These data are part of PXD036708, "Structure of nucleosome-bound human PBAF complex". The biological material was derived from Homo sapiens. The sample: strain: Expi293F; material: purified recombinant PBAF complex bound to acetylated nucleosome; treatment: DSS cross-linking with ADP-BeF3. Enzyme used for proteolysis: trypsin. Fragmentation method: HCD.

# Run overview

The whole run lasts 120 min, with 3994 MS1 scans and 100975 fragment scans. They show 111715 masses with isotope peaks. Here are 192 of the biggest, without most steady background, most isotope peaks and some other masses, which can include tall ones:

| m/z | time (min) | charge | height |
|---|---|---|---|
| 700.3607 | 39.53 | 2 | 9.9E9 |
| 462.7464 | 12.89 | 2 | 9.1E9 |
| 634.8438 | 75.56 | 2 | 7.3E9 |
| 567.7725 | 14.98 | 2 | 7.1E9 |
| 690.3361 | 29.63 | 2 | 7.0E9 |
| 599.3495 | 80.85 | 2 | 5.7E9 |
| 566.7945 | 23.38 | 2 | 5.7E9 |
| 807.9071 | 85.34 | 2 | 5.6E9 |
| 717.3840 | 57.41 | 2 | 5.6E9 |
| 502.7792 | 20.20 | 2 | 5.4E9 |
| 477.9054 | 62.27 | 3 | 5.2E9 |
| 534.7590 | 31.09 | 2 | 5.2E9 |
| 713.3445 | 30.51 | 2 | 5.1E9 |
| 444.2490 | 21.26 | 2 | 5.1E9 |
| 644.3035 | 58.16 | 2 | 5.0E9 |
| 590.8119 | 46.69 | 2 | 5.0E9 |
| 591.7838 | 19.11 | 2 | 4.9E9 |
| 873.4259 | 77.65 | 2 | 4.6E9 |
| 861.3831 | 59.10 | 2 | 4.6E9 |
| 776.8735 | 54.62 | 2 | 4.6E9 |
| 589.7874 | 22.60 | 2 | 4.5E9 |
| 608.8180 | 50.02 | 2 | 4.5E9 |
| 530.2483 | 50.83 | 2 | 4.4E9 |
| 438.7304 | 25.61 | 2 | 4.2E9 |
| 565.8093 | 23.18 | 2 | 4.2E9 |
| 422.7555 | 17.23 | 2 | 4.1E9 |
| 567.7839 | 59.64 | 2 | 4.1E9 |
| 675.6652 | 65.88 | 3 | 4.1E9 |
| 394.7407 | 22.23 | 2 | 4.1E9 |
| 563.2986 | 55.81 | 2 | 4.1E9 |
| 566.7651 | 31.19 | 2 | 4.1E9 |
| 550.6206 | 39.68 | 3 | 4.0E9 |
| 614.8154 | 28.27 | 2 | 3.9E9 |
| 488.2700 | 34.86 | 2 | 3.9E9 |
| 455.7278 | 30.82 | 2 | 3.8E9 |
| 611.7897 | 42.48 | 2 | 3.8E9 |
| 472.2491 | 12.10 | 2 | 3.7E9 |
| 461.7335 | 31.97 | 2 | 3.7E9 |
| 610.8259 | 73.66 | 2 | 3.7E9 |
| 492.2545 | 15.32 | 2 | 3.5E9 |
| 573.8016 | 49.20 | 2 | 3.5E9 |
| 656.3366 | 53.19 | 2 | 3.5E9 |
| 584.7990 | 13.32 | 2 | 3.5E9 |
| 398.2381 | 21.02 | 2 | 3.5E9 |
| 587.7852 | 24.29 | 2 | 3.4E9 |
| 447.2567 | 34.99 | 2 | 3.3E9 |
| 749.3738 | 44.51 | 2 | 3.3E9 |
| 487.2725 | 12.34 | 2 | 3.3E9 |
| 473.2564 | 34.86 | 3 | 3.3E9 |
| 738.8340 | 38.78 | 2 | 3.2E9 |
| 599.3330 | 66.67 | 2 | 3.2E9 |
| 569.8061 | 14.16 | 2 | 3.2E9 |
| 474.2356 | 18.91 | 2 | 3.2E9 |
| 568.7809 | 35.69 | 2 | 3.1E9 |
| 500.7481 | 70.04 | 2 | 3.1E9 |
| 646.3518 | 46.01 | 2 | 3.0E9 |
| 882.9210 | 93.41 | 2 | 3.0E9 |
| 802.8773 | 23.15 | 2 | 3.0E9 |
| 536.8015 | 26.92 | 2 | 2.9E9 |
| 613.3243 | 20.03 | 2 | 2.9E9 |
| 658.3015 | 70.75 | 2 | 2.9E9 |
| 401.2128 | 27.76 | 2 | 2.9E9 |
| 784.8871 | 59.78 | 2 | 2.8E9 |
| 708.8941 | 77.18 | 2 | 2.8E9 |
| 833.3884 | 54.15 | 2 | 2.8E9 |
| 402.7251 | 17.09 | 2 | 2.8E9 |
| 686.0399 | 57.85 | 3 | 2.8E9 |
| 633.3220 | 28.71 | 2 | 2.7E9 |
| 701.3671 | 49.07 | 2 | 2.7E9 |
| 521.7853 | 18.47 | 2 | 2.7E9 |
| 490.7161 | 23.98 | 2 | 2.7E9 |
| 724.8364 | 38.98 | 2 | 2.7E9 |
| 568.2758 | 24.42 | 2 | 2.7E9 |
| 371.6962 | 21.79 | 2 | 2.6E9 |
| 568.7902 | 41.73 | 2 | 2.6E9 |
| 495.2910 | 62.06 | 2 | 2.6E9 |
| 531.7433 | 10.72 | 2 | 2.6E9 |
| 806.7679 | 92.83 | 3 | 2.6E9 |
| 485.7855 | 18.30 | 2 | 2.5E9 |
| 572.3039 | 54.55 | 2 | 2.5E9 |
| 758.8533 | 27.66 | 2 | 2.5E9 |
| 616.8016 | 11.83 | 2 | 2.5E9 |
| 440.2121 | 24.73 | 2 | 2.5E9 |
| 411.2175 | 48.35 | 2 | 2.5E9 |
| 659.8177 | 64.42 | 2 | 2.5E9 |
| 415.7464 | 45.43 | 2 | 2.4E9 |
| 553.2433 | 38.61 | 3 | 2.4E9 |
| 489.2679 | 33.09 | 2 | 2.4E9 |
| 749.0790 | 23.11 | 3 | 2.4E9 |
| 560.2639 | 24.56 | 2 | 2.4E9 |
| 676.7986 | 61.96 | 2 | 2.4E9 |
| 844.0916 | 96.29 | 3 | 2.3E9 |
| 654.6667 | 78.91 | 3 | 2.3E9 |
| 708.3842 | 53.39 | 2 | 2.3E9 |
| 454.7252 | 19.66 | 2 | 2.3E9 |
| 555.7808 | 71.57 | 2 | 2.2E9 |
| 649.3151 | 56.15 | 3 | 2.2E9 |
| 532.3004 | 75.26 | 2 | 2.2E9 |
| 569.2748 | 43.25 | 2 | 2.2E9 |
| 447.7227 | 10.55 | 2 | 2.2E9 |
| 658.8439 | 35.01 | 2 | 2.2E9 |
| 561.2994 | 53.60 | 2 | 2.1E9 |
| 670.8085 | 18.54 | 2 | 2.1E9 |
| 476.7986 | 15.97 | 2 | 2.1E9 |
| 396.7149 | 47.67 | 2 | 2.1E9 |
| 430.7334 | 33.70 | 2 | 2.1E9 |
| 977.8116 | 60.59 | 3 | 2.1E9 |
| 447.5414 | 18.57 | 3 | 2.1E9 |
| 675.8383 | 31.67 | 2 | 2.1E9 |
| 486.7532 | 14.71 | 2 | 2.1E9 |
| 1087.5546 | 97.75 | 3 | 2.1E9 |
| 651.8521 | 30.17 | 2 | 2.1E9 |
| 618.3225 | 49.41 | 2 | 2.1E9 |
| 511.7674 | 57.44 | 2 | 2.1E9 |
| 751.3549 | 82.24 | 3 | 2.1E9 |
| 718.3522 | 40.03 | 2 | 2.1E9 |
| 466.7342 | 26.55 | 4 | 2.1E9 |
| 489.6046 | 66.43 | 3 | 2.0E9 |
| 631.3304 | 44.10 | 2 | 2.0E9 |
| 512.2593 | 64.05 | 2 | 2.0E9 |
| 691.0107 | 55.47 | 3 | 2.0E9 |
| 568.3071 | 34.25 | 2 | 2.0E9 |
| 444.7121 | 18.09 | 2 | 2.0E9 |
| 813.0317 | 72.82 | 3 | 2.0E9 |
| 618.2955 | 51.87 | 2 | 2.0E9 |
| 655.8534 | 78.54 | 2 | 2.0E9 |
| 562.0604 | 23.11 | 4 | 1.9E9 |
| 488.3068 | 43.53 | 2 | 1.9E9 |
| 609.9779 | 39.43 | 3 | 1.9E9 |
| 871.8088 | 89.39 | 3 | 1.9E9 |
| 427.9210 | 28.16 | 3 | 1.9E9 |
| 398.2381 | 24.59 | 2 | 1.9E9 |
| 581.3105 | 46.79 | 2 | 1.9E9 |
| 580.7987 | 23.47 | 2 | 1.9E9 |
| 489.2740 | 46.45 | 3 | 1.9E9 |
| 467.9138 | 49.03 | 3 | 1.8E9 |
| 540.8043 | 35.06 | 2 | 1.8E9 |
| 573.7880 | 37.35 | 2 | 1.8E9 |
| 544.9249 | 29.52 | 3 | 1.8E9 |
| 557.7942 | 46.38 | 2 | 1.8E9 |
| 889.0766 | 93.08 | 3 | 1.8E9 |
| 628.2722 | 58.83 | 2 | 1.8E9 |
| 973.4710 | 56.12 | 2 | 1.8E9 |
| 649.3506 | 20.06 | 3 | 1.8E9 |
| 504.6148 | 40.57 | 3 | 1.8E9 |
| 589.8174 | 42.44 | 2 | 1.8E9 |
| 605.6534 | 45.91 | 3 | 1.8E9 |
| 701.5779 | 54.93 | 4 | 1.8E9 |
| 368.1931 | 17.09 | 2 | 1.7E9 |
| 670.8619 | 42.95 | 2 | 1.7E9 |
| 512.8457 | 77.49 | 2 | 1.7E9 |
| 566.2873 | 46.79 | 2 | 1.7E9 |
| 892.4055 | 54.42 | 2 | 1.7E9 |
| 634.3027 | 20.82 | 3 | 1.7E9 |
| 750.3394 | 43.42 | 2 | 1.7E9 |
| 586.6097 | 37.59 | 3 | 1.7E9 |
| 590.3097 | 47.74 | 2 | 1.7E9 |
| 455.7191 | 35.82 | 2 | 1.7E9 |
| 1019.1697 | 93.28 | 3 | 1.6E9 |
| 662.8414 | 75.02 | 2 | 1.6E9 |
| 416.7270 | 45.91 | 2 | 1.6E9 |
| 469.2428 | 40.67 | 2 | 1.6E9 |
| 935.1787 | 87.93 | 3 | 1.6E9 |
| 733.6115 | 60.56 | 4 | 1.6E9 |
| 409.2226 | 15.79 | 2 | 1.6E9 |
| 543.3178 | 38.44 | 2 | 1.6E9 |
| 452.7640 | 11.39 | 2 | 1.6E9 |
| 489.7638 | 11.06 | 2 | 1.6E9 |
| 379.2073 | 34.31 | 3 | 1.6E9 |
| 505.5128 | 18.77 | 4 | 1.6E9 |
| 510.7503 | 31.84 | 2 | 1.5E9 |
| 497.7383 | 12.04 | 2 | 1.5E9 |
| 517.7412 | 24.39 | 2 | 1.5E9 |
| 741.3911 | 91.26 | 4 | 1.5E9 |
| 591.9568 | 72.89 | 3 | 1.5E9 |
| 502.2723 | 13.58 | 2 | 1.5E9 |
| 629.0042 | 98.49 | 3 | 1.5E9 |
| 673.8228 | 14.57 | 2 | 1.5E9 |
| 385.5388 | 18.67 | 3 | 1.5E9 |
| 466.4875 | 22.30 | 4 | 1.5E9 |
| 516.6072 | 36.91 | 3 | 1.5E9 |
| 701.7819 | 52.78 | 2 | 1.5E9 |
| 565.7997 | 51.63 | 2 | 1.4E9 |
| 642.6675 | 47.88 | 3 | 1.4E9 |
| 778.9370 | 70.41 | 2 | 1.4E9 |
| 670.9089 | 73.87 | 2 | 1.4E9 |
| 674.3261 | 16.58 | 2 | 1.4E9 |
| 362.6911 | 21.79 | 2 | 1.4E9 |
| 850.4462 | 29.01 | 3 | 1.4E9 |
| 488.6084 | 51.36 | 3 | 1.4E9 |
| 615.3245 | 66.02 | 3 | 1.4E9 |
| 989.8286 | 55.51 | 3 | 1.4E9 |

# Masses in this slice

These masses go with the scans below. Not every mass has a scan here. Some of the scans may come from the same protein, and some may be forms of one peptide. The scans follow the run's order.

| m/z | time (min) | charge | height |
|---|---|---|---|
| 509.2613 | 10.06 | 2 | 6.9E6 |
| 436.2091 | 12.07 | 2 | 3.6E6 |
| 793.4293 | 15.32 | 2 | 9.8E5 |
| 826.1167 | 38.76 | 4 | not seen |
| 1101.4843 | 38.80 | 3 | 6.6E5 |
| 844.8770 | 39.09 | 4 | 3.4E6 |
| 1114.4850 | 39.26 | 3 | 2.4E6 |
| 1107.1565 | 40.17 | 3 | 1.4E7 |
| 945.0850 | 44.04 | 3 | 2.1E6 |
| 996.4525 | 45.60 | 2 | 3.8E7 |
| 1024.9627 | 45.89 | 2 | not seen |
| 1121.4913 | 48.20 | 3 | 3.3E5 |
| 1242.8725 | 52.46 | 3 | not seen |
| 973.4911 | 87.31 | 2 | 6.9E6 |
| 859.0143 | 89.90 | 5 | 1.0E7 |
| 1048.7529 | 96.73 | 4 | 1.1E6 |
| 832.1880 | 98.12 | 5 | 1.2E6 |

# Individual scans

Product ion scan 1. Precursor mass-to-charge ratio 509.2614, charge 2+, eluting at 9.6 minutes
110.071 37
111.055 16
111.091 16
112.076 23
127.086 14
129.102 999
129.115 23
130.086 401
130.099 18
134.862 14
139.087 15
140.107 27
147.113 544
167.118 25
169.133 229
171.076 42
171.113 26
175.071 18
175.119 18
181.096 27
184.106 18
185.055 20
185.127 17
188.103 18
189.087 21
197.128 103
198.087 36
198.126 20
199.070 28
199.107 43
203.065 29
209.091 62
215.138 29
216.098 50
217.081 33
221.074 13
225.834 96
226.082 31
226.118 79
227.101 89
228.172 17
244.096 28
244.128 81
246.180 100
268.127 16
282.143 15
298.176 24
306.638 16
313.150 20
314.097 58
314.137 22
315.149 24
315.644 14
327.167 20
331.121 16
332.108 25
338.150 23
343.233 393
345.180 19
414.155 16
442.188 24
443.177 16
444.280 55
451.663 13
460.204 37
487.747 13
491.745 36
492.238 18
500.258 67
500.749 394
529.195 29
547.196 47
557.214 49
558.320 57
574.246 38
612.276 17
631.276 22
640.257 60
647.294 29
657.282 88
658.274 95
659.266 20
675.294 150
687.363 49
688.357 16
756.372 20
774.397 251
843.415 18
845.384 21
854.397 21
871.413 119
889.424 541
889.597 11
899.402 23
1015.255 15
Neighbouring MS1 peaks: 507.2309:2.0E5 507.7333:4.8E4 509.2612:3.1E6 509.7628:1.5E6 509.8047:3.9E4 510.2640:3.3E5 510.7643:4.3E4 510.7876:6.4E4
First choice: KDSENTPVK, 0.99
Assigned peaks:
y1	147.113
y2	246.180
y3	343.233
y4	444.280
y5	558.320
y6	687.363
y7	774.397
y8	889.424
b2	244.128
b4	460.204
b5	574.246
b6	675.294
b6 2+	338.150
b8	871.413
y1-H2O	129.102
y1-NH3	130.086
b2-H2O	226.118
b2-NH3	227.101
b3-H2O	313.150
b3-NH3	314.137
b4-H2O	442.188
b4-NH3	443.177
b5-NH3	557.214
b6-H2O	657.282
b6-NH3	658.274
a6	647.294
a8	843.415
prec-H2O 2+	500.258
prec-NH3 2+	500.749
internal PV-CO	169.133
internal TP-CO	171.113
internal DS-CO	175.071
internal TP-H2O	181.096
internal DS-H2O	185.055
internal NT-CO	188.103
internal SE-CO	189.087
internal PV	197.128
internal NT-H2O	198.087
internal SE-H2O	199.070
internal TP	199.107
internal DS	203.065
internal NT	216.098
internal SE	217.081
internal TPV	298.176
internal DSE-H2O	314.097
internal DSE	332.108

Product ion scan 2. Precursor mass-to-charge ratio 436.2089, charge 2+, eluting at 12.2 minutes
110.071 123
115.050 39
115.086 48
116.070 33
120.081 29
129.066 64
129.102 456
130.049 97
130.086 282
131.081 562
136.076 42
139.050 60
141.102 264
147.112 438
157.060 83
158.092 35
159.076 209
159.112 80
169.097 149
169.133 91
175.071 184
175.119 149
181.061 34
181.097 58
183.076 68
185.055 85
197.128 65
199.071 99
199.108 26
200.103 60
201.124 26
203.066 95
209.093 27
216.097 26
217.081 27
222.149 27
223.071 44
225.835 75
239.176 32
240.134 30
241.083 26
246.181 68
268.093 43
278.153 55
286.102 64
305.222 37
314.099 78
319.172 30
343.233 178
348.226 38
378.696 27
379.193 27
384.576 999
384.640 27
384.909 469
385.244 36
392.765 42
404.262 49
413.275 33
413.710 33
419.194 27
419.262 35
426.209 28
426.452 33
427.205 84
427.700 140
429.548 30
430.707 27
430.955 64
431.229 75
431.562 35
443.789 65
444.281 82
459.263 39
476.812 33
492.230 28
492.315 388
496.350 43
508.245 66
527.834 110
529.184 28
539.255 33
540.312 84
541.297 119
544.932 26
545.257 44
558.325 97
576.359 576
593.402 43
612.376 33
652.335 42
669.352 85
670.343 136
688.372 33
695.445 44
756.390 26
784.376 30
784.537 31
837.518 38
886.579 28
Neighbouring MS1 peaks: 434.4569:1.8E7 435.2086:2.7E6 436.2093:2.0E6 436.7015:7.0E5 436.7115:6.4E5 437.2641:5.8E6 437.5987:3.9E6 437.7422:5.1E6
Compared with scan 1, this peptide measures about 146.10 Da lighter. Shared peaks include scan 1's y1, y2, y3, y4 and y5. Moved by the same mass: scan 1's b4 to 314.099 (b3 here), b6 to 529.184 (b5 here).
First choice: DSE[-18.0106]NTPVK, 0.75; or DS[-18.0106]ENTPVK, 0.10
These differ only in where the modification sits.
Assigned peaks, taking the likeliest candidate:
y1	147.112
y2	246.181
y3	343.233
y4	444.281
y5	558.325
y6	669.352
y7	756.390
y7 2+	378.696
b2	203.066
b3	314.099
b5	529.184
y1-H2O	129.102
y1-NH3	130.086
y5-H2O	540.312
y5-NH3	541.297
y6-NH3	652.335
b2-H2O	185.055
a2	175.071
a3	286.102
prec-H2O 2+	427.205
prec-NH3 2+	427.700

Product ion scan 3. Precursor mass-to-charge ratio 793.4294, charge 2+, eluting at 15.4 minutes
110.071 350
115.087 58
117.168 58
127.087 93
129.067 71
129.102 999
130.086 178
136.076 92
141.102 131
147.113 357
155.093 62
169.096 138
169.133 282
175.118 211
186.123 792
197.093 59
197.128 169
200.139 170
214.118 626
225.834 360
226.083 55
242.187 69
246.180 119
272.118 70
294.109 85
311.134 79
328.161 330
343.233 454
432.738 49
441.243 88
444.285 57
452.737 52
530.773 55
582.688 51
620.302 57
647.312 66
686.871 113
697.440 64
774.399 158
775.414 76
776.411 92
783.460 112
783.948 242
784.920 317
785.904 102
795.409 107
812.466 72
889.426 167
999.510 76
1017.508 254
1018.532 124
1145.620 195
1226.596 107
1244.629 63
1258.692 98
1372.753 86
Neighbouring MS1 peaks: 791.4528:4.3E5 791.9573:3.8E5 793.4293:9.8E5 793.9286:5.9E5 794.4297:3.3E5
Compared with scan 1, this peptide measures about 568.34 Da heavier. Recurring here: that scan's y1, y2, y3, y4, y7 and y8. Moved by the same mass: that scan's b2 to 812.466 (b7 here).
First choice: NVNLKKDSENTPVK, 0.99
Assigned peaks:
y1	147.113
y2	246.180
y3	343.233
y4	444.285
y7	774.399
y8	889.426
y9	1017.508
y10	1145.620
y11	1258.692
y12	1372.753
y12 2+	686.871
b2	214.118
b3	328.161
b4	441.243
b6	697.440
b7	812.466
y1-H2O	129.102
y1-NH3	130.086
y9-H2O	999.510
b2-NH3	197.093
b3-NH3	311.134
b11-NH3	1226.596
a2	186.123
prec-NH3 2+	784.920
internal PV-CO	169.133
internal PV	197.128
internal LK	242.187

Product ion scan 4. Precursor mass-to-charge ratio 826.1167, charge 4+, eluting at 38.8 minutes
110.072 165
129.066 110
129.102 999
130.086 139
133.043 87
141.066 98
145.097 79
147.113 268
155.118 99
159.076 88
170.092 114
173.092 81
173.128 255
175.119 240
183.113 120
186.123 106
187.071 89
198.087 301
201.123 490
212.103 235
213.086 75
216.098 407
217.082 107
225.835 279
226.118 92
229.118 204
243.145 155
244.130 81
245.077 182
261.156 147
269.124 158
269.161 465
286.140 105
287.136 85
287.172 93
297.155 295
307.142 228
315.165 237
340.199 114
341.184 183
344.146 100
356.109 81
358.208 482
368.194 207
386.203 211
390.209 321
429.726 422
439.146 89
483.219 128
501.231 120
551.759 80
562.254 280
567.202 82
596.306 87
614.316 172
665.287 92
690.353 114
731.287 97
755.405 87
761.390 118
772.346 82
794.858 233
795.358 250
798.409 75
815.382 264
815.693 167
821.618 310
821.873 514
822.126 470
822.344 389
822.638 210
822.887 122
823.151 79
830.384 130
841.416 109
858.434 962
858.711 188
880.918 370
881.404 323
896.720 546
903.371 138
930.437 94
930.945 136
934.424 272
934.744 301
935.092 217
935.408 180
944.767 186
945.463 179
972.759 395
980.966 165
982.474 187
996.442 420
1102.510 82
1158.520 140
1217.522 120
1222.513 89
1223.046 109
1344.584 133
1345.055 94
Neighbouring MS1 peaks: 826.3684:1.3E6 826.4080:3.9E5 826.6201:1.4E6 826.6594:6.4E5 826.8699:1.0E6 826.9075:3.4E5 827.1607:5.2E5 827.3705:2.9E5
First choice: GGTVADLDEQD[-18.0106]EETVTAGGKEDEDPAKGDQSR, 0.35; or GGTVADLDEQDE[-18.0106]ETVTAGGKEDEDPAKGDQSR, 0.20; or GGTVADLDEQDEE[-18.0106]TVTAGGKEDEDPAKGDQSR, 0.20; or GGTVADLD[-18.0106]EQDEETVTAGGKEDEDPAKGDQSR, 0.05
These differ only in where the modification sits.
Assigned peaks, taking the likeliest candidate:
y1	175.119
y3	390.209
y5	562.254
y6	690.353
y7	761.390
y8	858.434
y8 2+	429.726
y10	1102.510
y10 2+	551.759
y11	1217.522
y15 2+	794.858
y16 2+	830.384
y17 2+	880.918
y18 2+	930.437
y19 2+	980.966
y22 2+	1158.520
y25 2+	1344.584
y25 3+	896.720
y26 3+	934.424
y27 3+	972.759
y28 3+	996.442
y29 4+	772.346
b3	216.098
b4	315.165
b5	386.203
b6	501.231
b7	614.316
b24 2+	1222.513
y8-NH3	841.416
y12-NH3 2+	665.287
b3-H2O	198.087
b4-H2O	297.155
b5-H2O	368.194
b6-H2O	483.219
b7-H2O	596.306
a4	287.172
a5	358.208
prec-H2O 4+	821.618
prec-NH3 4+	821.873
internal AG	129.066
internal GT-H2O	141.066
internal TA-CO	145.097
internal GT	159.076
internal TA	173.092
internal TV-CO	173.128
internal TV-H2O	183.113
internal GK	186.123
internal AD	187.071
internal TV	201.123
internal DP	213.086
internal DE-CO	217.082
internal DL	229.118
internal GGK	243.145
internal DE	245.077
internal VAD	286.140
internal TAGG	287.136
internal DLD	344.146
internal D[-18.0106]EE	356.109
y15 2+ M+1	795.358
prec-NH3 4+ M+1	822.126
y18 2+ M+1	930.945

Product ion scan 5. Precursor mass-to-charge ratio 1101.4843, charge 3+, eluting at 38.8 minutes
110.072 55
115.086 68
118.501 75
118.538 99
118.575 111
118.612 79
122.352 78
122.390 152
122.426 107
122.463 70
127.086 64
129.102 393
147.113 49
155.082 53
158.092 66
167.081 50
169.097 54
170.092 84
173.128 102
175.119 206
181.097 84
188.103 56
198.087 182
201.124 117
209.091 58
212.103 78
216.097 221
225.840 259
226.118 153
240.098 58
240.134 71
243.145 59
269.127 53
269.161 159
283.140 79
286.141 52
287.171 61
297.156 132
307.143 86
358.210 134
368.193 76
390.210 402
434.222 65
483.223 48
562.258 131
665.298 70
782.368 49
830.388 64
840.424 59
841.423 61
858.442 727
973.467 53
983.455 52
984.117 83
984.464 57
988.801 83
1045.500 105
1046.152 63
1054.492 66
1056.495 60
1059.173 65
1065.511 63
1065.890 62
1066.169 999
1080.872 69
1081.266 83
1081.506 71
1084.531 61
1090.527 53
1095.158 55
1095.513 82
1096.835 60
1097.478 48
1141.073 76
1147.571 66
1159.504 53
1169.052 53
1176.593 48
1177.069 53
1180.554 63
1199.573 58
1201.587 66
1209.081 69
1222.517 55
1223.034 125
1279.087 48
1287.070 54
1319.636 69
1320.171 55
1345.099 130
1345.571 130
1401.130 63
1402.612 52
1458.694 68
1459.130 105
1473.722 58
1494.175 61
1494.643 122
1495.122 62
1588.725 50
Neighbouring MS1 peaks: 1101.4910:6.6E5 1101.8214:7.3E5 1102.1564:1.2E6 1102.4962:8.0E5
First choice: GGTVADLDEQ[-17.0265]DEETVTAGGKEDEDPAKGDQSR, 0.35
Assigned peaks:
y1	175.119
y3	390.210
y5	562.258
y8	858.442
y9	973.467
y15	1588.725
y16 2+	830.388
y23 2+	1223.034
y27 2+	1459.130
y28 2+	1494.643
b3	216.097
y1-NH3	158.092
y8-H2O	840.424
y8-NH3	841.423
b3-H2O	198.087
b4-H2O	297.156
b5-H2O	368.193
b6-H2O	483.223
a3	188.103
internal GGK	243.145
internal VAD	286.141

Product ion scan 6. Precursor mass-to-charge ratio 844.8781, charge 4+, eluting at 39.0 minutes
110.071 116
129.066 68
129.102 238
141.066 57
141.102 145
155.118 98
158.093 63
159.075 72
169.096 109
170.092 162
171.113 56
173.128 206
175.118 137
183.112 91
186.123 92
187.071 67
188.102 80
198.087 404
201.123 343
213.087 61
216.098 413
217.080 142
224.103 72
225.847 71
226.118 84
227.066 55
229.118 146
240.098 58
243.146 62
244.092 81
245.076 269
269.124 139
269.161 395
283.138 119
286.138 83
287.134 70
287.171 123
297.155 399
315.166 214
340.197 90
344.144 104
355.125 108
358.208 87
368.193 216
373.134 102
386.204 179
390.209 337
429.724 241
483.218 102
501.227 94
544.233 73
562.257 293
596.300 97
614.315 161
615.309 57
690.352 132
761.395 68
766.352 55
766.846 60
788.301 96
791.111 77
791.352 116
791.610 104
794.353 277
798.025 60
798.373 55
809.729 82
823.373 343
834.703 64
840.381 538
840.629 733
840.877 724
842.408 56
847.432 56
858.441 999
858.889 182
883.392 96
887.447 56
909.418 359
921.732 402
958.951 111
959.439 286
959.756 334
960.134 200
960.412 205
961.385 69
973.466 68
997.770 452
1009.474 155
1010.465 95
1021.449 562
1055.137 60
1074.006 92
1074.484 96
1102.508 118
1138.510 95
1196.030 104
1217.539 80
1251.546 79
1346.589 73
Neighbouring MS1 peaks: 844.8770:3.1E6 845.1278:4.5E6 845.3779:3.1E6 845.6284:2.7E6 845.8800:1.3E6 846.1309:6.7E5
First choice: GGTVADLDEQDEETVTAGGK[+57.0215]EDEDPAKGDQSR, 0.70
Assigned peaks:
y1	175.118
y3	390.209
y5	562.257
y6	690.352
y7	761.395
y8	858.441
y8 2+	429.724
y9	973.466
y10	1102.508
y11	1217.539
y12	1346.589
y13 2+	766.352
y15 2+	823.373
y16 2+	858.889
y17 2+	909.418
y18 2+	958.951
y19 2+	1009.474
y20 2+	1074.006
y21 2+	1138.510
y22 2+	1196.030
y23 3+	840.381
y24 3+	883.392
y25 3+	921.732
y27 3+	997.770
y28 3+	1021.449
b3	216.098
b4	315.166
b5	386.204
b6	501.227
b7	614.315
y1-NH3	158.093
y23-NH3 2+	1251.546
b3-H2O	198.087
b4-H2O	297.155
b5-H2O	368.193
b6-H2O	483.218
b7-H2O	596.300
a3	188.102
a4	287.171
a5	358.208
prec-NH3 4+	840.629
internal AG	129.066
internal GT-H2O	141.066
internal PA-CO	141.102
internal GT	159.075
internal PA	169.096
internal VA	171.113
internal TV-CO	173.128
internal TV-H2O	183.112
internal KG	186.123
internal AD	187.071
internal TV	201.123
internal DP	213.087
internal DE-CO	217.080
internal DE-H2O	227.066
internal DL	229.118
internal GK[+57.0215]	243.146
internal QD	244.092
internal DE	245.076
internal VAD	286.138
internal TAGG	287.134
internal DLD	344.144
internal DEQ-H2O	355.125
internal DEQ	373.134
prec-NH3 4+ M+1	840.877

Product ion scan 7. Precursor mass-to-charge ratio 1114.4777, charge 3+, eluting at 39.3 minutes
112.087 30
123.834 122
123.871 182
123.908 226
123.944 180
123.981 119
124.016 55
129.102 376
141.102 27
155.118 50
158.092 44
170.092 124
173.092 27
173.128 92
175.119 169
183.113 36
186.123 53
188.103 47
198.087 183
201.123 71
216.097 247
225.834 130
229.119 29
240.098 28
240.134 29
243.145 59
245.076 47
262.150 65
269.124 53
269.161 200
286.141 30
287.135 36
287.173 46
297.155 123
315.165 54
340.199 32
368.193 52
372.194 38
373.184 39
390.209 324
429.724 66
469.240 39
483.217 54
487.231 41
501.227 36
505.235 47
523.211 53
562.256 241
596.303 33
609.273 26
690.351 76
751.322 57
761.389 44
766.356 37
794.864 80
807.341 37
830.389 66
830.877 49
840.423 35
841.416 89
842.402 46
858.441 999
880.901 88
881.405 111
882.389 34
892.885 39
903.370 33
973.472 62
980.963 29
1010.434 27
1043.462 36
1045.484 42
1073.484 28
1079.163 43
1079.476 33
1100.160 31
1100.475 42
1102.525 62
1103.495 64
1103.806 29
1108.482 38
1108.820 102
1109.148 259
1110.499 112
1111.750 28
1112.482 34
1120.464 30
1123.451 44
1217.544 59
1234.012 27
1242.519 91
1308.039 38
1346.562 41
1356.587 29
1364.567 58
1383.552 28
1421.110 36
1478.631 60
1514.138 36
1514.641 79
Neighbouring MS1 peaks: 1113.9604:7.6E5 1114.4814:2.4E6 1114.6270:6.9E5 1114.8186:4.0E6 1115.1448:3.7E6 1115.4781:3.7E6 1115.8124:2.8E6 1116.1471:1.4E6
First choice: GGTVADLDEQDEETVTAGGKEDEDPAKGDQSR with a sodium ion in place of a proton (+21.982 Da) (unlocalised), 0.90
Assigned peaks:
y1	175.119
y2	262.150
y3	390.209
y4	505.235
y5	562.256
y6	690.351
y7	761.389
y8	858.441
y8 2+	429.724
y9	973.472
y9 2+	487.231
y10	1102.525
y11	1217.544
y11 2+	609.273
y12	1346.562
y14 2+	766.356
y15 2+	794.864
y16 2+	830.389
y17 2+	880.901
y19 2+	980.963
y20 2+	1045.484
y25 2+	1364.567
y26 2+	1421.110
y27 2+	1478.631
y28 2+	1514.138
b3	216.097
b4	315.165
b6	501.227
b11	1123.451
b22 2+	1120.464
b24 2+	1242.519
y1-NH3	158.092
y3-H2O	372.194
y3-NH3	373.184
y8-H2O	840.423
y8-NH3	841.416
b3-H2O	198.087
b4-H2O	297.155
b5-H2O	368.193
b6-H2O	483.217
b7-H2O	596.303
b24-NH3 2+	1234.012
a3	188.103
a4	287.173
prec-H2O 3+	1108.482
prec-NH3 3+	1108.820
internal TA	173.092
internal TV-CO	173.128
internal TV-H2O	183.113
internal GK	186.123
internal TV	201.123
internal DL	229.119
internal GGK	243.145
internal DE	245.076
internal VAD	286.141
internal TAGG	287.135
internal PAKGD	469.240
immonium R-NH3	112.087
y17 2+ M+1	881.405
prec-NH3 3+ M+1	1109.148
y28 2+ M+1	1514.641

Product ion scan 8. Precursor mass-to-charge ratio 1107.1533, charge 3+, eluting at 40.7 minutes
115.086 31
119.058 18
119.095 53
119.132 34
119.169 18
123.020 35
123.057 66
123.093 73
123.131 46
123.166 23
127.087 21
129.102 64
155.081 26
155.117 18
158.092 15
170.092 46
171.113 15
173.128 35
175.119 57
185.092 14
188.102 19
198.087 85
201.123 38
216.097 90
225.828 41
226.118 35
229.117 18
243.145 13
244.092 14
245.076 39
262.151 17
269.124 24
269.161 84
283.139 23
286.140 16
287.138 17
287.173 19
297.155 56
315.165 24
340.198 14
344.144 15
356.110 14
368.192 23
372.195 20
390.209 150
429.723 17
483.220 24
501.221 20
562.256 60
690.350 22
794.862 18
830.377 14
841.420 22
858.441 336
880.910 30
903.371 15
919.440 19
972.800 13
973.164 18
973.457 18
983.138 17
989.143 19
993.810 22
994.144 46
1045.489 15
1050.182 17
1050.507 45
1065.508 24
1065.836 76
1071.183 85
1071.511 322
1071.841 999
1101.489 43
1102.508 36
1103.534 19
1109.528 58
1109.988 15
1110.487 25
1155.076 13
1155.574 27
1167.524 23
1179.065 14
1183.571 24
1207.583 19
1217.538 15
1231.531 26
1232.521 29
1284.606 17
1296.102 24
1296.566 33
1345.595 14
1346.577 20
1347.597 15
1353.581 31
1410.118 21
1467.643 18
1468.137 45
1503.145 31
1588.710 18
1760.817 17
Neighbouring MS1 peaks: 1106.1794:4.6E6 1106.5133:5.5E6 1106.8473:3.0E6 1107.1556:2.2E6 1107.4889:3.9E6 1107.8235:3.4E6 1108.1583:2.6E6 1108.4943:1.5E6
Compared with scan 7, this peptide measures about 21.97 Da lighter. The peaks in common include that scan's y9, y10, y11, y12, y15 2+, y16 2+, y17 2+ and y20 2+. Moved by the same mass, divided by the ion's charge: that scan's b11 to 1101.489, b24 2+ to 1231.531, y25 2+ to 1353.581, y26 2+ to 1410.118, y27 2+ to 1467.643.
First choice: GGTVADLDEQDEETVTAGGKEDEDPAKGDQSR, 0.99
Assigned peaks:
y1	175.119
y2	262.151
y3	390.209
y5	562.256
y6	690.350
y8	858.441
y8 2+	429.723
y9	973.457
y10	1102.508
y11	1217.538
y12	1346.577
y15	1588.710
y15 2+	794.862
y16 2+	830.377
y17	1760.817
y17 2+	880.910
y20 2+	1045.489
y21 2+	1109.988
y22 2+	1167.524
y25 2+	1353.581
y26 2+	1410.118
y27 2+	1467.643
y28 2+	1503.145
b3	216.097
b4	315.165
b6	501.221
b11	1101.489
b24 2+	1231.531
y1-NH3	158.092
y3-H2O	372.195
y8-NH3	841.420
b3-H2O	198.087
b4-H2O	297.155
b5-H2O	368.192
b6-H2O	483.220
a3	188.102
a4	287.173
internal GGK	243.145
internal VAD	286.140
internal DLD	344.144
y21 2+ M+1	1110.487
y27 2+ M+1	1468.137

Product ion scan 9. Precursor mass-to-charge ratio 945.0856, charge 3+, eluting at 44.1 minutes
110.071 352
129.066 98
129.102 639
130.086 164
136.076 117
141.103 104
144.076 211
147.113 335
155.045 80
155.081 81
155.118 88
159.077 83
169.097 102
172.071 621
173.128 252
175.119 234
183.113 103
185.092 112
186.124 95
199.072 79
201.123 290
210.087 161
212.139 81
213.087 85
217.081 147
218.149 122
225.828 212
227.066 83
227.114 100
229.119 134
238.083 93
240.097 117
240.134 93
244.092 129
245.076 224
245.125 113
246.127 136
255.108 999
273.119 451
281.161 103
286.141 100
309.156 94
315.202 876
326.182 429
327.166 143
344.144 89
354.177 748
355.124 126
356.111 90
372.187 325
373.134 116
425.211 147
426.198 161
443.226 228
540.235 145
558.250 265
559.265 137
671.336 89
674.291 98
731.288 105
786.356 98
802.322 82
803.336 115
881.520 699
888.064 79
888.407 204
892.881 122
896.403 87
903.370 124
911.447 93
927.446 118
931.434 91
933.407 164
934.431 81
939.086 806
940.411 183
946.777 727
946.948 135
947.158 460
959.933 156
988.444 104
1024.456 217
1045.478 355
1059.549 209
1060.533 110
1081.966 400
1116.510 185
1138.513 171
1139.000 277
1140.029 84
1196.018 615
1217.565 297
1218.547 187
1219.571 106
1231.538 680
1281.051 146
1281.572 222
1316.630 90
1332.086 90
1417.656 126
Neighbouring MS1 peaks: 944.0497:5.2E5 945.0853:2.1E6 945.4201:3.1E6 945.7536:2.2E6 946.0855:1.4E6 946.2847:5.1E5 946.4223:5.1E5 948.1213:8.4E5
First choice: [+57.0215]-GGTVADLDEQDEETVTAGGKEDEDPAK, 0.70
Assigned peaks:
y1	147.113
y2	218.149
y3	315.202
y5	559.265
y6	674.291
y7	803.336
y8	931.434
y9	988.444
y10	1045.478
y11	1116.510
y12	1217.565
y13	1316.630
y14	1417.656
y18 2+	959.933
y19 2+	1024.456
y20 2+	1081.966
y21 2+	1138.513
y22 2+	1196.018
y23 2+	1231.538
y24 2+	1281.051
y25 3+	888.064
b2	172.071
b3	273.119
b4	372.187
b5	443.226
b6	558.250
b7	671.336
b8	786.356
y1-H2O	129.102
y1-NH3	130.086
y2-NH3	201.123
b3-H2O	255.108
b4-H2O	354.177
b5-H2O	425.211
b6-H2O	540.235
a2	144.076
a3	245.125
prec-H2O 3+	939.086
internal AG	129.066
internal PA-CO	141.103
internal GT	159.077
internal PA	169.097
internal DP-CO	185.092
internal GK	186.124
internal DP	213.087
internal DE-CO	217.081
internal DE-H2O	227.066
internal DL	229.119
internal QD	244.092
internal DE	245.076
internal VAD	286.141
internal DLD	344.144
internal DEQ-H2O	355.124
internal DEQ	373.134

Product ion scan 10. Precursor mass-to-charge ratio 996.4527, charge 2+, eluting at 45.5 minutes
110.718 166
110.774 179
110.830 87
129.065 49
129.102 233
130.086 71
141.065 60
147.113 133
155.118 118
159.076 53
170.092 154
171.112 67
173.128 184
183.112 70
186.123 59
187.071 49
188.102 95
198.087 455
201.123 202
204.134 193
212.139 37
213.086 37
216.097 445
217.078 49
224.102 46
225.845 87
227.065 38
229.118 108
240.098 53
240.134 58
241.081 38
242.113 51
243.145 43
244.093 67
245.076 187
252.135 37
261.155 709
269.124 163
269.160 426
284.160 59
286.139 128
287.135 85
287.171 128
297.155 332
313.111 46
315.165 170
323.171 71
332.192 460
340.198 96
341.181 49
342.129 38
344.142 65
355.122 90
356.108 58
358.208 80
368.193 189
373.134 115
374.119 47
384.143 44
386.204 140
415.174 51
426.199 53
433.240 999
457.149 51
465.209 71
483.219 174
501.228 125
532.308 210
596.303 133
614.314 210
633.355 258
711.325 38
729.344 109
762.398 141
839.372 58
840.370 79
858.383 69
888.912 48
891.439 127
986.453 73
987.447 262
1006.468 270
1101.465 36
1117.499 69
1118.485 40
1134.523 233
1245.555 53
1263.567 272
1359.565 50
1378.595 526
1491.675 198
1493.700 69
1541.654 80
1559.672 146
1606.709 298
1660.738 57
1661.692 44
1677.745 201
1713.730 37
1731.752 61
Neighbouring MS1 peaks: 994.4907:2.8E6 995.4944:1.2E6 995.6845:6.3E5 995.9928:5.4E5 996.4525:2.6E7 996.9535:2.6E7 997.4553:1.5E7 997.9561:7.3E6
Relative to scan 8, this peptide measures about 1327.55 Da lighter. Recurring here: scan 8's b3, b4, b6 and b11. Shifted by that mass, divided by the ion's charge: scan 8's y15 to 261.155 (y3 here), y28 2+ to 839.372 (y16 2+ here).
First choice: GGTVADLDEQDEETVTAGGK, 0.99
Assigned peaks:
y1	147.113
y2	204.134
y3	261.155
y4	332.192
y5	433.240
y6	532.308
y7	633.355
y8	762.398
y9	891.439
y10	1006.468
y11	1134.523
y12	1263.567
y13	1378.595
y14	1491.675
y15	1606.709
y16	1677.745
y16 2+	839.372
y17 2+	888.912
b3	216.097
b4	315.165
b5	386.204
b6	501.228
b7	614.314
b8	729.344
b9	858.383
b11	1101.465
b13	1359.565
b15	1559.672
b17	1731.752
y1-H2O	129.102
y1-NH3	130.086
y2-H2O	186.123
y3-H2O	243.145
y11-NH3	1117.499
y12-H2O	1245.555
b3-H2O	198.087
b4-H2O	297.155
b5-H2O	368.193
b6-H2O	483.219
b7-H2O	596.303
b8-H2O	711.325
b9-H2O	840.370
b15-H2O	1541.654
b17-H2O	1713.730
a3	188.102
a4	287.171
a5	358.208
prec-H2O 2+	987.447
internal AG	129.065
internal GT-H2O	141.065
internal GT	159.076
internal VA	171.112
internal TV-CO	173.128
internal TV-H2O	183.112
internal AD	187.071
internal TV	201.123
internal DE-H2O	227.065
internal DL	229.118
internal QD	244.093
internal DE	245.076
internal VAD	286.139
internal TAGG	287.135
internal DLD	344.142
internal DEQ-H2O	355.122
internal DEE-H2O	356.108
internal DEQ	373.134
internal DEE	374.119

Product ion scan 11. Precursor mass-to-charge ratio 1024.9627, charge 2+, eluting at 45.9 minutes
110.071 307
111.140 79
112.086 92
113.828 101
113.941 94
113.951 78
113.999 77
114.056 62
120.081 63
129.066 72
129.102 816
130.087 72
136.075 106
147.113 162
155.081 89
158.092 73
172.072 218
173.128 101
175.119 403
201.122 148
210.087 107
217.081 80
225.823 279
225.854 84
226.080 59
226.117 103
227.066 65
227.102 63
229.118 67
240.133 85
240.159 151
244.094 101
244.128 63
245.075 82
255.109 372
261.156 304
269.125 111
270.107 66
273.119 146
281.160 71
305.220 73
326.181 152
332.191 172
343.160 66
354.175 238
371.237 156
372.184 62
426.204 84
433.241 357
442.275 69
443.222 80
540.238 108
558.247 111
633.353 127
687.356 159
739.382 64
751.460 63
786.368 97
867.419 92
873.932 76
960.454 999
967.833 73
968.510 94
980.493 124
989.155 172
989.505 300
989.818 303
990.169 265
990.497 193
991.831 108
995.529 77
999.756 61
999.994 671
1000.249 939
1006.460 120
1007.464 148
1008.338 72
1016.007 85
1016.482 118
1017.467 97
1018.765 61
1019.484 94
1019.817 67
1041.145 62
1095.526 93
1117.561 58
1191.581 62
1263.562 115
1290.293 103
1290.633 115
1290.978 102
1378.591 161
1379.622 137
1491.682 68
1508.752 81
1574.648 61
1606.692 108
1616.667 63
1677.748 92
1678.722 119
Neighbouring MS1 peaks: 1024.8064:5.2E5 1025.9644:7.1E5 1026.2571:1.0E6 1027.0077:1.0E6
Relative to scan 10, the neutral mass is about 57.02 Da heavier. The peaks in common include that scan's y5, y7, y10, y12, y13, y14, y15 and y16. Shifted by that mass: scan 10's b3 to 273.119, b4 to 372.184, b5 to 443.222, b6 to 558.247, b8 to 786.368.
First choice: [+57.0215]-GGTVADLDEQDEETVTAGGK, 0.55
Assigned peaks:
y1	147.113
y3	261.156
y4	332.191
y5	433.241
y7	633.353
y10	1006.460
y12	1263.562
y13	1378.591
y14	1491.682
y15	1606.692
y16	1677.748
b2	172.072
b3	273.119
b4	372.184
b5	443.222
b6	558.247
b8	786.368
b15	1616.667
y1-H2O	129.102
y1-NH3	130.087
y3-NH3	244.128
b3-H2O	255.109
b4-H2O	354.175
b6-H2O	540.238
y10 M+1	1007.464

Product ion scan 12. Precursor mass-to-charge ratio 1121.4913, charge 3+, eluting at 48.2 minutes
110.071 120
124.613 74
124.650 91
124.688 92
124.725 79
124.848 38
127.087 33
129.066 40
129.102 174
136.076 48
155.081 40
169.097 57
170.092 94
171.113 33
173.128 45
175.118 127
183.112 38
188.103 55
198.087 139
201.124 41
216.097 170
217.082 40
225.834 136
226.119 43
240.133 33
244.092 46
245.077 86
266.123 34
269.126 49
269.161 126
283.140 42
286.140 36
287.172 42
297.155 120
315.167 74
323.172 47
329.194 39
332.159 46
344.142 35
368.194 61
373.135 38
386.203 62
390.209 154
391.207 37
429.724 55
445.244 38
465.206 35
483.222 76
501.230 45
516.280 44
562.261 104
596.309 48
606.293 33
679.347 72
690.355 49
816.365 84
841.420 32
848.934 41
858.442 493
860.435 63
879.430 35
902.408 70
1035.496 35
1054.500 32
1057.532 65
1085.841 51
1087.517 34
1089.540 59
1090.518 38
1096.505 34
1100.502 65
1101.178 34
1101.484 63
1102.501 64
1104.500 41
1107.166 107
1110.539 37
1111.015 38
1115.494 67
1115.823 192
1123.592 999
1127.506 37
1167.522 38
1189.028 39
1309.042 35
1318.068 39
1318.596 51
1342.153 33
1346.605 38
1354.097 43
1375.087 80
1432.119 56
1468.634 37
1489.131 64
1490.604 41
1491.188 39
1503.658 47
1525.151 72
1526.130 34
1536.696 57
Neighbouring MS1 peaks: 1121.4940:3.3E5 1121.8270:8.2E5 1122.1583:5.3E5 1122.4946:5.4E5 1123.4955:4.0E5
Compared with scan 8, this peptide measures about 43.01 Da heavier. Recurring here: that scan's y1, y3, y5, y6, y8, y8 2+, y10 and y12. Moved by the same mass, divided by the ion's charge: scan 8's y15 2+ to 816.365, y17 2+ to 902.408, y22 2+ to 1189.028, y25 2+ to 1375.087, y27 2+ to 1489.131.
First choice: GGTVADLDEQDEETVTAGGK[+43.0058]EDEDPAKGDQSR, 0.80
Assigned peaks:
y1	175.118
y3	390.209
y5	562.261
y6	690.355
y8	858.442
y8 2+	429.724
y10	1102.501
y12	1346.605
y15 2+	816.365
y17 2+	902.408
y22 2+	1189.028
y25 2+	1375.087
y27 2+	1489.131
b3	216.097
b4	315.167
b5	386.203
b6	501.230
b11	1101.484
y8-NH3	841.420
y24-NH3 2+	1309.042
b3-H2O	198.087
b4-H2O	297.155
b5-H2O	368.194
b6-H2O	483.222
b7-H2O	596.309
a3	188.103
a4	287.172
prec-H2O 3+	1115.494
prec-NH3 3+	1115.823
internal VAD	286.140
internal DLD	344.142
internal DEQ	373.135

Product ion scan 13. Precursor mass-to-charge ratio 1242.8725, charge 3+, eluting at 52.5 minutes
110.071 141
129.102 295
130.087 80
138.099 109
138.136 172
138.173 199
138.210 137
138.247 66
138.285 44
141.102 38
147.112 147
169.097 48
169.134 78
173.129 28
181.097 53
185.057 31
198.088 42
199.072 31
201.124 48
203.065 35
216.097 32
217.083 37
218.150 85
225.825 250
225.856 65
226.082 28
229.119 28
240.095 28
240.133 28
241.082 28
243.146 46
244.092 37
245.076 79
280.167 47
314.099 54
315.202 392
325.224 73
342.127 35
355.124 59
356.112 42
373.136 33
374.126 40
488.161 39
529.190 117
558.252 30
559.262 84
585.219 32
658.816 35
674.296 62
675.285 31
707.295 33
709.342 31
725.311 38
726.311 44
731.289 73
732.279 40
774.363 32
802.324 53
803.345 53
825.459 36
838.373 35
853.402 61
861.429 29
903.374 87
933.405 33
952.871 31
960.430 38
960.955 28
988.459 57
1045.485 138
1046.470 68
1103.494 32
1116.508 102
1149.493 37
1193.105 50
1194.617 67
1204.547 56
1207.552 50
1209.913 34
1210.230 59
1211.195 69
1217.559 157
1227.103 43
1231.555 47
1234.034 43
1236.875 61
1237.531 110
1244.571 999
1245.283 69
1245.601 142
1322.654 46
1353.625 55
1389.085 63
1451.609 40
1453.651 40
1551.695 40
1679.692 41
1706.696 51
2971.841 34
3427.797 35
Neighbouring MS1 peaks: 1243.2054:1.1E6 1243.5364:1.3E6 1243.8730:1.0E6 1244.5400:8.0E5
First choice: DSENT[+79.9663]PVKGGTVADLDEQDEETVTAGGKEDEDPAK, 0.85; or DS[+79.9663]ENTPVKGGTVADLDEQDEETVTAGGKEDEDPAK, 0.10
These differ only in where the modification sits.
Assigned peaks, taking the likeliest candidate:
y1	147.112
y2	218.150
y3	315.202
y5	559.262
y6	674.296
y7	803.345
y9	988.459
y10	1045.485
y11	1116.508
y12	1217.559
y13 2+	658.816
y14 2+	709.342
y16 2+	838.373
y23 2+	1231.555
b2	203.065
b14	1451.609
b14 2+	726.311
b16	1679.692
b32 2+	1706.696
y1-H2O	129.102
y1-NH3	130.087
y2-NH3	201.124
b2-H2O	185.057
b3-H2O	314.099
b5-H3PO4	529.190
b7-H3PO4	725.311
b8-H3PO4	853.402
b14-H3PO4	1353.625
b28-H2O 2+	1453.651
prec-H3PO4 3+	1210.230
prec-H2O 3+	1236.875
internal GGT-H2O	198.088
internal GGT	216.097
internal KGG	243.146
internal PVK	325.224
internal EDP	342.127
internal DEQ-H2O	355.124
internal DEQ	373.136
internal DEQD	488.161

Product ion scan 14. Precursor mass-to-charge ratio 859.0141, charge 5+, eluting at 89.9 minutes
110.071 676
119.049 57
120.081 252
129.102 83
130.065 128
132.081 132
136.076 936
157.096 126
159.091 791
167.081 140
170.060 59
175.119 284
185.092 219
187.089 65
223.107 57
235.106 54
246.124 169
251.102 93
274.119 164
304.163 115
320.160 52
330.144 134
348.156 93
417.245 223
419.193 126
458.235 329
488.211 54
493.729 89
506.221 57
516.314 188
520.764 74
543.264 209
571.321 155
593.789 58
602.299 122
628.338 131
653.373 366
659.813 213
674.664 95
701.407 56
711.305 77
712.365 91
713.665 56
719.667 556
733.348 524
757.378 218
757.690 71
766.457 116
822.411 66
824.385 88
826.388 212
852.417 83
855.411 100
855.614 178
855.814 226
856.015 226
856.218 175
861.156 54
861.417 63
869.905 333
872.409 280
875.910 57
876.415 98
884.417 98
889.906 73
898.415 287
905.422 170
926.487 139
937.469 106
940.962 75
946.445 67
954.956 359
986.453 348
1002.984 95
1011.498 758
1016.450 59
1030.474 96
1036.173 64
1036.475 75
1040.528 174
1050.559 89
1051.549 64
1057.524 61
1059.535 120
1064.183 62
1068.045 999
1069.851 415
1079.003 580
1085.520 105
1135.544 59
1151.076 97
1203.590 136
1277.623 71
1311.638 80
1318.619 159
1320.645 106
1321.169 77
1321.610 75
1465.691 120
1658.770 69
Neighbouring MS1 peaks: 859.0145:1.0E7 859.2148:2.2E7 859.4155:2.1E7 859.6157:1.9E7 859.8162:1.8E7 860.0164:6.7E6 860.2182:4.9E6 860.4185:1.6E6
First choice: RSVDLGEDNVTEQTNHIIIPSYASWFDYNC[+57.0215]IHVIER, 0.99
Assigned peaks:
y1	175.119
y2	304.163
y3	417.245
y4	516.314
y5	653.373
y6	766.457
y7	926.487
y8	1040.528
y8 2+	520.764
y9	1203.590
y9 2+	602.299
y10	1318.619
y10 2+	659.813
y11	1465.691
y11 2+	733.348
y12 2+	826.388
y13 2+	869.905
y14 2+	905.422
y16 2+	1030.474
y17 2+	1079.003
y17 3+	719.667
y18 2+	1135.544
b4	458.235
b5	571.321
b6	628.338
b7	757.378
b8	872.409
b9	986.453
b9 2+	493.729
b10	1085.520
b10 2+	543.264
b11 2+	593.789
b15	1658.770
b16 2+	898.415
b17 2+	954.956
b18 2+	1011.498
b18 3+	674.664
b19 2+	1068.045
b19 3+	712.365
b24 2+	1320.645
b16-NH3 2+	889.906
b17-NH3 2+	946.445
b18-NH3 2+	1002.984
b19-NH3 2+	1059.535
b21-H2O 2+	1151.076
b24-H2O 2+	1311.638
a10	1057.524
prec-H2O 5+	855.411
prec-NH3 5+	855.614
internal PS-CO	157.096
internal PS-H2O	167.081
internal PS	185.092
internal SY-CO	223.107
internal YA	235.106
internal SW-CO	246.124
internal SY	251.102
internal SW	274.119
internal PSY-H2O	330.144
internal PSY	348.156
internal PSYA	419.193
internal PSYAS	506.221
immonium H	110.071
immonium F	120.081
immonium Y	136.076
immonium W	159.091
prec-NH3 5+ M+1	855.814
prec-NH3 5+ M+2	856.015
prec-NH3 5+ M+3	856.218

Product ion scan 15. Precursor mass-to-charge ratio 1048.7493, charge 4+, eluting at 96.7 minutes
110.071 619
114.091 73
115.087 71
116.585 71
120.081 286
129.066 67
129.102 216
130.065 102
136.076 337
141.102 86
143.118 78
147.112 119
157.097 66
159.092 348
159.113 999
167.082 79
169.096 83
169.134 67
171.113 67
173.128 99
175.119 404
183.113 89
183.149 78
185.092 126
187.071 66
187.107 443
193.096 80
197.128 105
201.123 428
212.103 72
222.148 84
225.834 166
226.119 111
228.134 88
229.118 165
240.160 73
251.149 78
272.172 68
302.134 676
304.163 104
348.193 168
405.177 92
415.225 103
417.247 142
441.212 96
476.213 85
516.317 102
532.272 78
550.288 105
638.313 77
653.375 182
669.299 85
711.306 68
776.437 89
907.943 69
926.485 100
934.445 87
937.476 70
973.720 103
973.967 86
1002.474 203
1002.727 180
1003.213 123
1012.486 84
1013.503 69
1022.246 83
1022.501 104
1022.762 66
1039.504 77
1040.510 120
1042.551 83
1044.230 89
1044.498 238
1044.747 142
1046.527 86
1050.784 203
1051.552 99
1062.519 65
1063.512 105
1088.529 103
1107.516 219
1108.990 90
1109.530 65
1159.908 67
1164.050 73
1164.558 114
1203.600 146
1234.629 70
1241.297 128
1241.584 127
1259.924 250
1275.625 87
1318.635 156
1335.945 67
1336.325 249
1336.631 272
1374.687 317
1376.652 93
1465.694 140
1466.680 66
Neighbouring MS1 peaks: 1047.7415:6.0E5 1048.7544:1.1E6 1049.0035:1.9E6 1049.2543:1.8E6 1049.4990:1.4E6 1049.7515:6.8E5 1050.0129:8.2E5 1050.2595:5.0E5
First choice: unknown

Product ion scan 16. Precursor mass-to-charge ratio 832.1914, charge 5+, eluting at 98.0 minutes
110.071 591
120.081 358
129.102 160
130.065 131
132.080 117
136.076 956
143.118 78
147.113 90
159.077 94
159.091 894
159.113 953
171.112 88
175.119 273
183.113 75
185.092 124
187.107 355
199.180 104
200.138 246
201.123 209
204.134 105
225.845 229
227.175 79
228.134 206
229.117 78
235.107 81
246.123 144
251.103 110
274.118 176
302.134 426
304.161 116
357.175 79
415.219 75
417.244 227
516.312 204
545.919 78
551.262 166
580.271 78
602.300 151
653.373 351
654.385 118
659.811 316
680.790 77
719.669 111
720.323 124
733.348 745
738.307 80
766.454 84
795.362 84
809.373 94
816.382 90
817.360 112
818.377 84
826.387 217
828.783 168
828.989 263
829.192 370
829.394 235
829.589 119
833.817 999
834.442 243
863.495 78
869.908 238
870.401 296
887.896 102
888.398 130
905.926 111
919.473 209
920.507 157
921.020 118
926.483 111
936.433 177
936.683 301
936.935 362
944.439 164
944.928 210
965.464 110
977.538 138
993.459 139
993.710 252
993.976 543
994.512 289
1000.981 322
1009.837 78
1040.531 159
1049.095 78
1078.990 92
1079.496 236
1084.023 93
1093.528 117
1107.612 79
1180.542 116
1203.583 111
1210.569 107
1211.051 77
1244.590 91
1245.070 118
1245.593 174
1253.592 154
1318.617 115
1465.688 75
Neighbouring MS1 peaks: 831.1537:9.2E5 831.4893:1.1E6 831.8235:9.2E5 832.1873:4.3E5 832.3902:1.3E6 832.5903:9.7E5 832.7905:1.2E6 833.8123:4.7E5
Relative to scan 14, the neutral mass is about 134.11 Da lighter. Shared peaks include scan 14's y10, y10 2+, y11, y11 2+, y12 2+, y13 2+, y17 2+ and y17 3+. Moved by the same mass, divided by the ion's charge: that scan's b17 2+ to 887.896 (b16 2+ here), b18 2+ to 944.439 (b17 2+ here), b19 2+ to 1000.981 (b18 2+ here), b24 2+ to 1253.592 (b23 2+ here).
First choice: SVDLGEDNVTEQTNHIIIPSYASWFDYNC[+57.0215]IHVIER with a sodium ion in place of a proton (+21.982 Da) (unlocalised), 0.90
Assigned peaks:
y1	175.119
y2	304.161
y3	417.244
y4	516.312
y5	653.373
y6	766.454
y7	926.483
y8	1040.531
y9	1203.583
y9 2+	602.300
y10	1318.617
y10 2+	659.811
y11	1465.688
y11 2+	733.348
y12 2+	826.387
y12 3+	551.262
y13 2+	869.908
y13 3+	580.271
y17 2+	1078.990
y17 3+	719.669
b2	187.107
b3	302.134
b4	415.219
b16 2+	887.896
b17 2+	944.439
b18 2+	1000.981
b23 2+	1253.592
b20-H2O 2+	1084.023
b23-H2O 2+	1244.590
b23-NH3 2+	1245.070
a2	159.113
prec-NH3 5+	828.783
internal LG-CO	143.118
internal AS	159.077
internal LG	171.112
internal VT-H2O	183.113
internal PS	185.092
internal II-CO	199.180
internal VT	201.123
internal II	227.175
internal DL	229.117
internal YA	235.107
internal SW-CO	246.123
internal SY	251.103
internal SW	274.118
immonium H	110.071
immonium F	120.081
immonium Y	136.076
immonium W	159.091
prec-NH3 5+ M+1	828.989
prec-NH3 5+ M+2	829.192
prec-NH3 5+ M+3	829.394
b16 2+ M+1	888.398

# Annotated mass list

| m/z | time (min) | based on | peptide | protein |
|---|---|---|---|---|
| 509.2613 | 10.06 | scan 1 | KDSENTPVK | SMARCC1 |
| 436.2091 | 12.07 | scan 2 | DSE[-18.0106]NTPVK (site uncertain) | SMARCC1 |
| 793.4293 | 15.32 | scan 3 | NVNLKKDSENTPVK | SMARCC1 |
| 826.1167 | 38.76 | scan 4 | GGTVADLDEQD[-18.0106]EETVTAGGKEDEDPAKGDQSR (site uncertain) | SMARCC1 |
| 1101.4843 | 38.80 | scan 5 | GGTVADLDEQ[-17.0265]DEETVTAGGKEDEDPAKGDQSR (only a guess) | SMARCC1, if the peptide is right |
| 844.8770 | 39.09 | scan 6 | GGTVADLDEQDEETVTAGGK[+57.0215]EDEDPAKGDQSR (uncertain) | SMARCC1, if the peptide is right |
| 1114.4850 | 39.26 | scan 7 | GGTVADLDEQDEETVTAGGKEDEDPAKGDQSR and a sodium ion in place of a proton (+21.982 Da), position not fixed by the fragments | SMARCC1 |
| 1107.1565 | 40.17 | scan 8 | GGTVADLDEQDEETVTAGGKEDEDPAKGDQSR | SMARCC1 |
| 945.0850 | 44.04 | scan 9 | [+57.0215]-GGTVADLDEQDEETVTAGGKEDEDPAK (uncertain) | SMARCC1, if the peptide is right |
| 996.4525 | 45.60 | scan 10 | GGTVADLDEQDEETVTAGGK | SMARCC1 |
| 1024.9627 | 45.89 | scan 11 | [+57.0215]-GGTVADLDEQDEETVTAGGK (uncertain) | SMARCC1, if the peptide is right |
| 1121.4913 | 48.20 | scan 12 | GGTVADLDEQDEETVTAGGK[+43.0058]EDEDPAKGDQSR (uncertain) | SMARCC1, if the peptide is right |
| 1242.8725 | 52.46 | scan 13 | DSENT[+79.9663]PVKGGTVADLDEQDEETVTAGGKEDEDPAK (site uncertain) | SMARCC1 |
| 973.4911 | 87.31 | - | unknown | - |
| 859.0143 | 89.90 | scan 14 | RSVDLGEDNVTEQTNHIIIPSYASWFDYNC[+57.0215]IHVIER | SMARCC1 |
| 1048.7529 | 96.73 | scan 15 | unknown | - |
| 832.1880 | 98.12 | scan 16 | SVDLGEDNVTEQTNHIIIPSYASWFDYNC[+57.0215]IHVIER plus a sodium ion in place of a proton (+21.982 Da), site not determined | SMARCC1 |

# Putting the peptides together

- Scans 1, 2, 3, 4, 7, 8, 10, 13, 14 and 16: 8 peptides of SWI/SNF complex subunit SMARCC1 (SMARCC1, Q92922). These scans cover residues 388-468 of its 1105 residues. Scans 5, 6, 9, 11 and 12 may belong here too.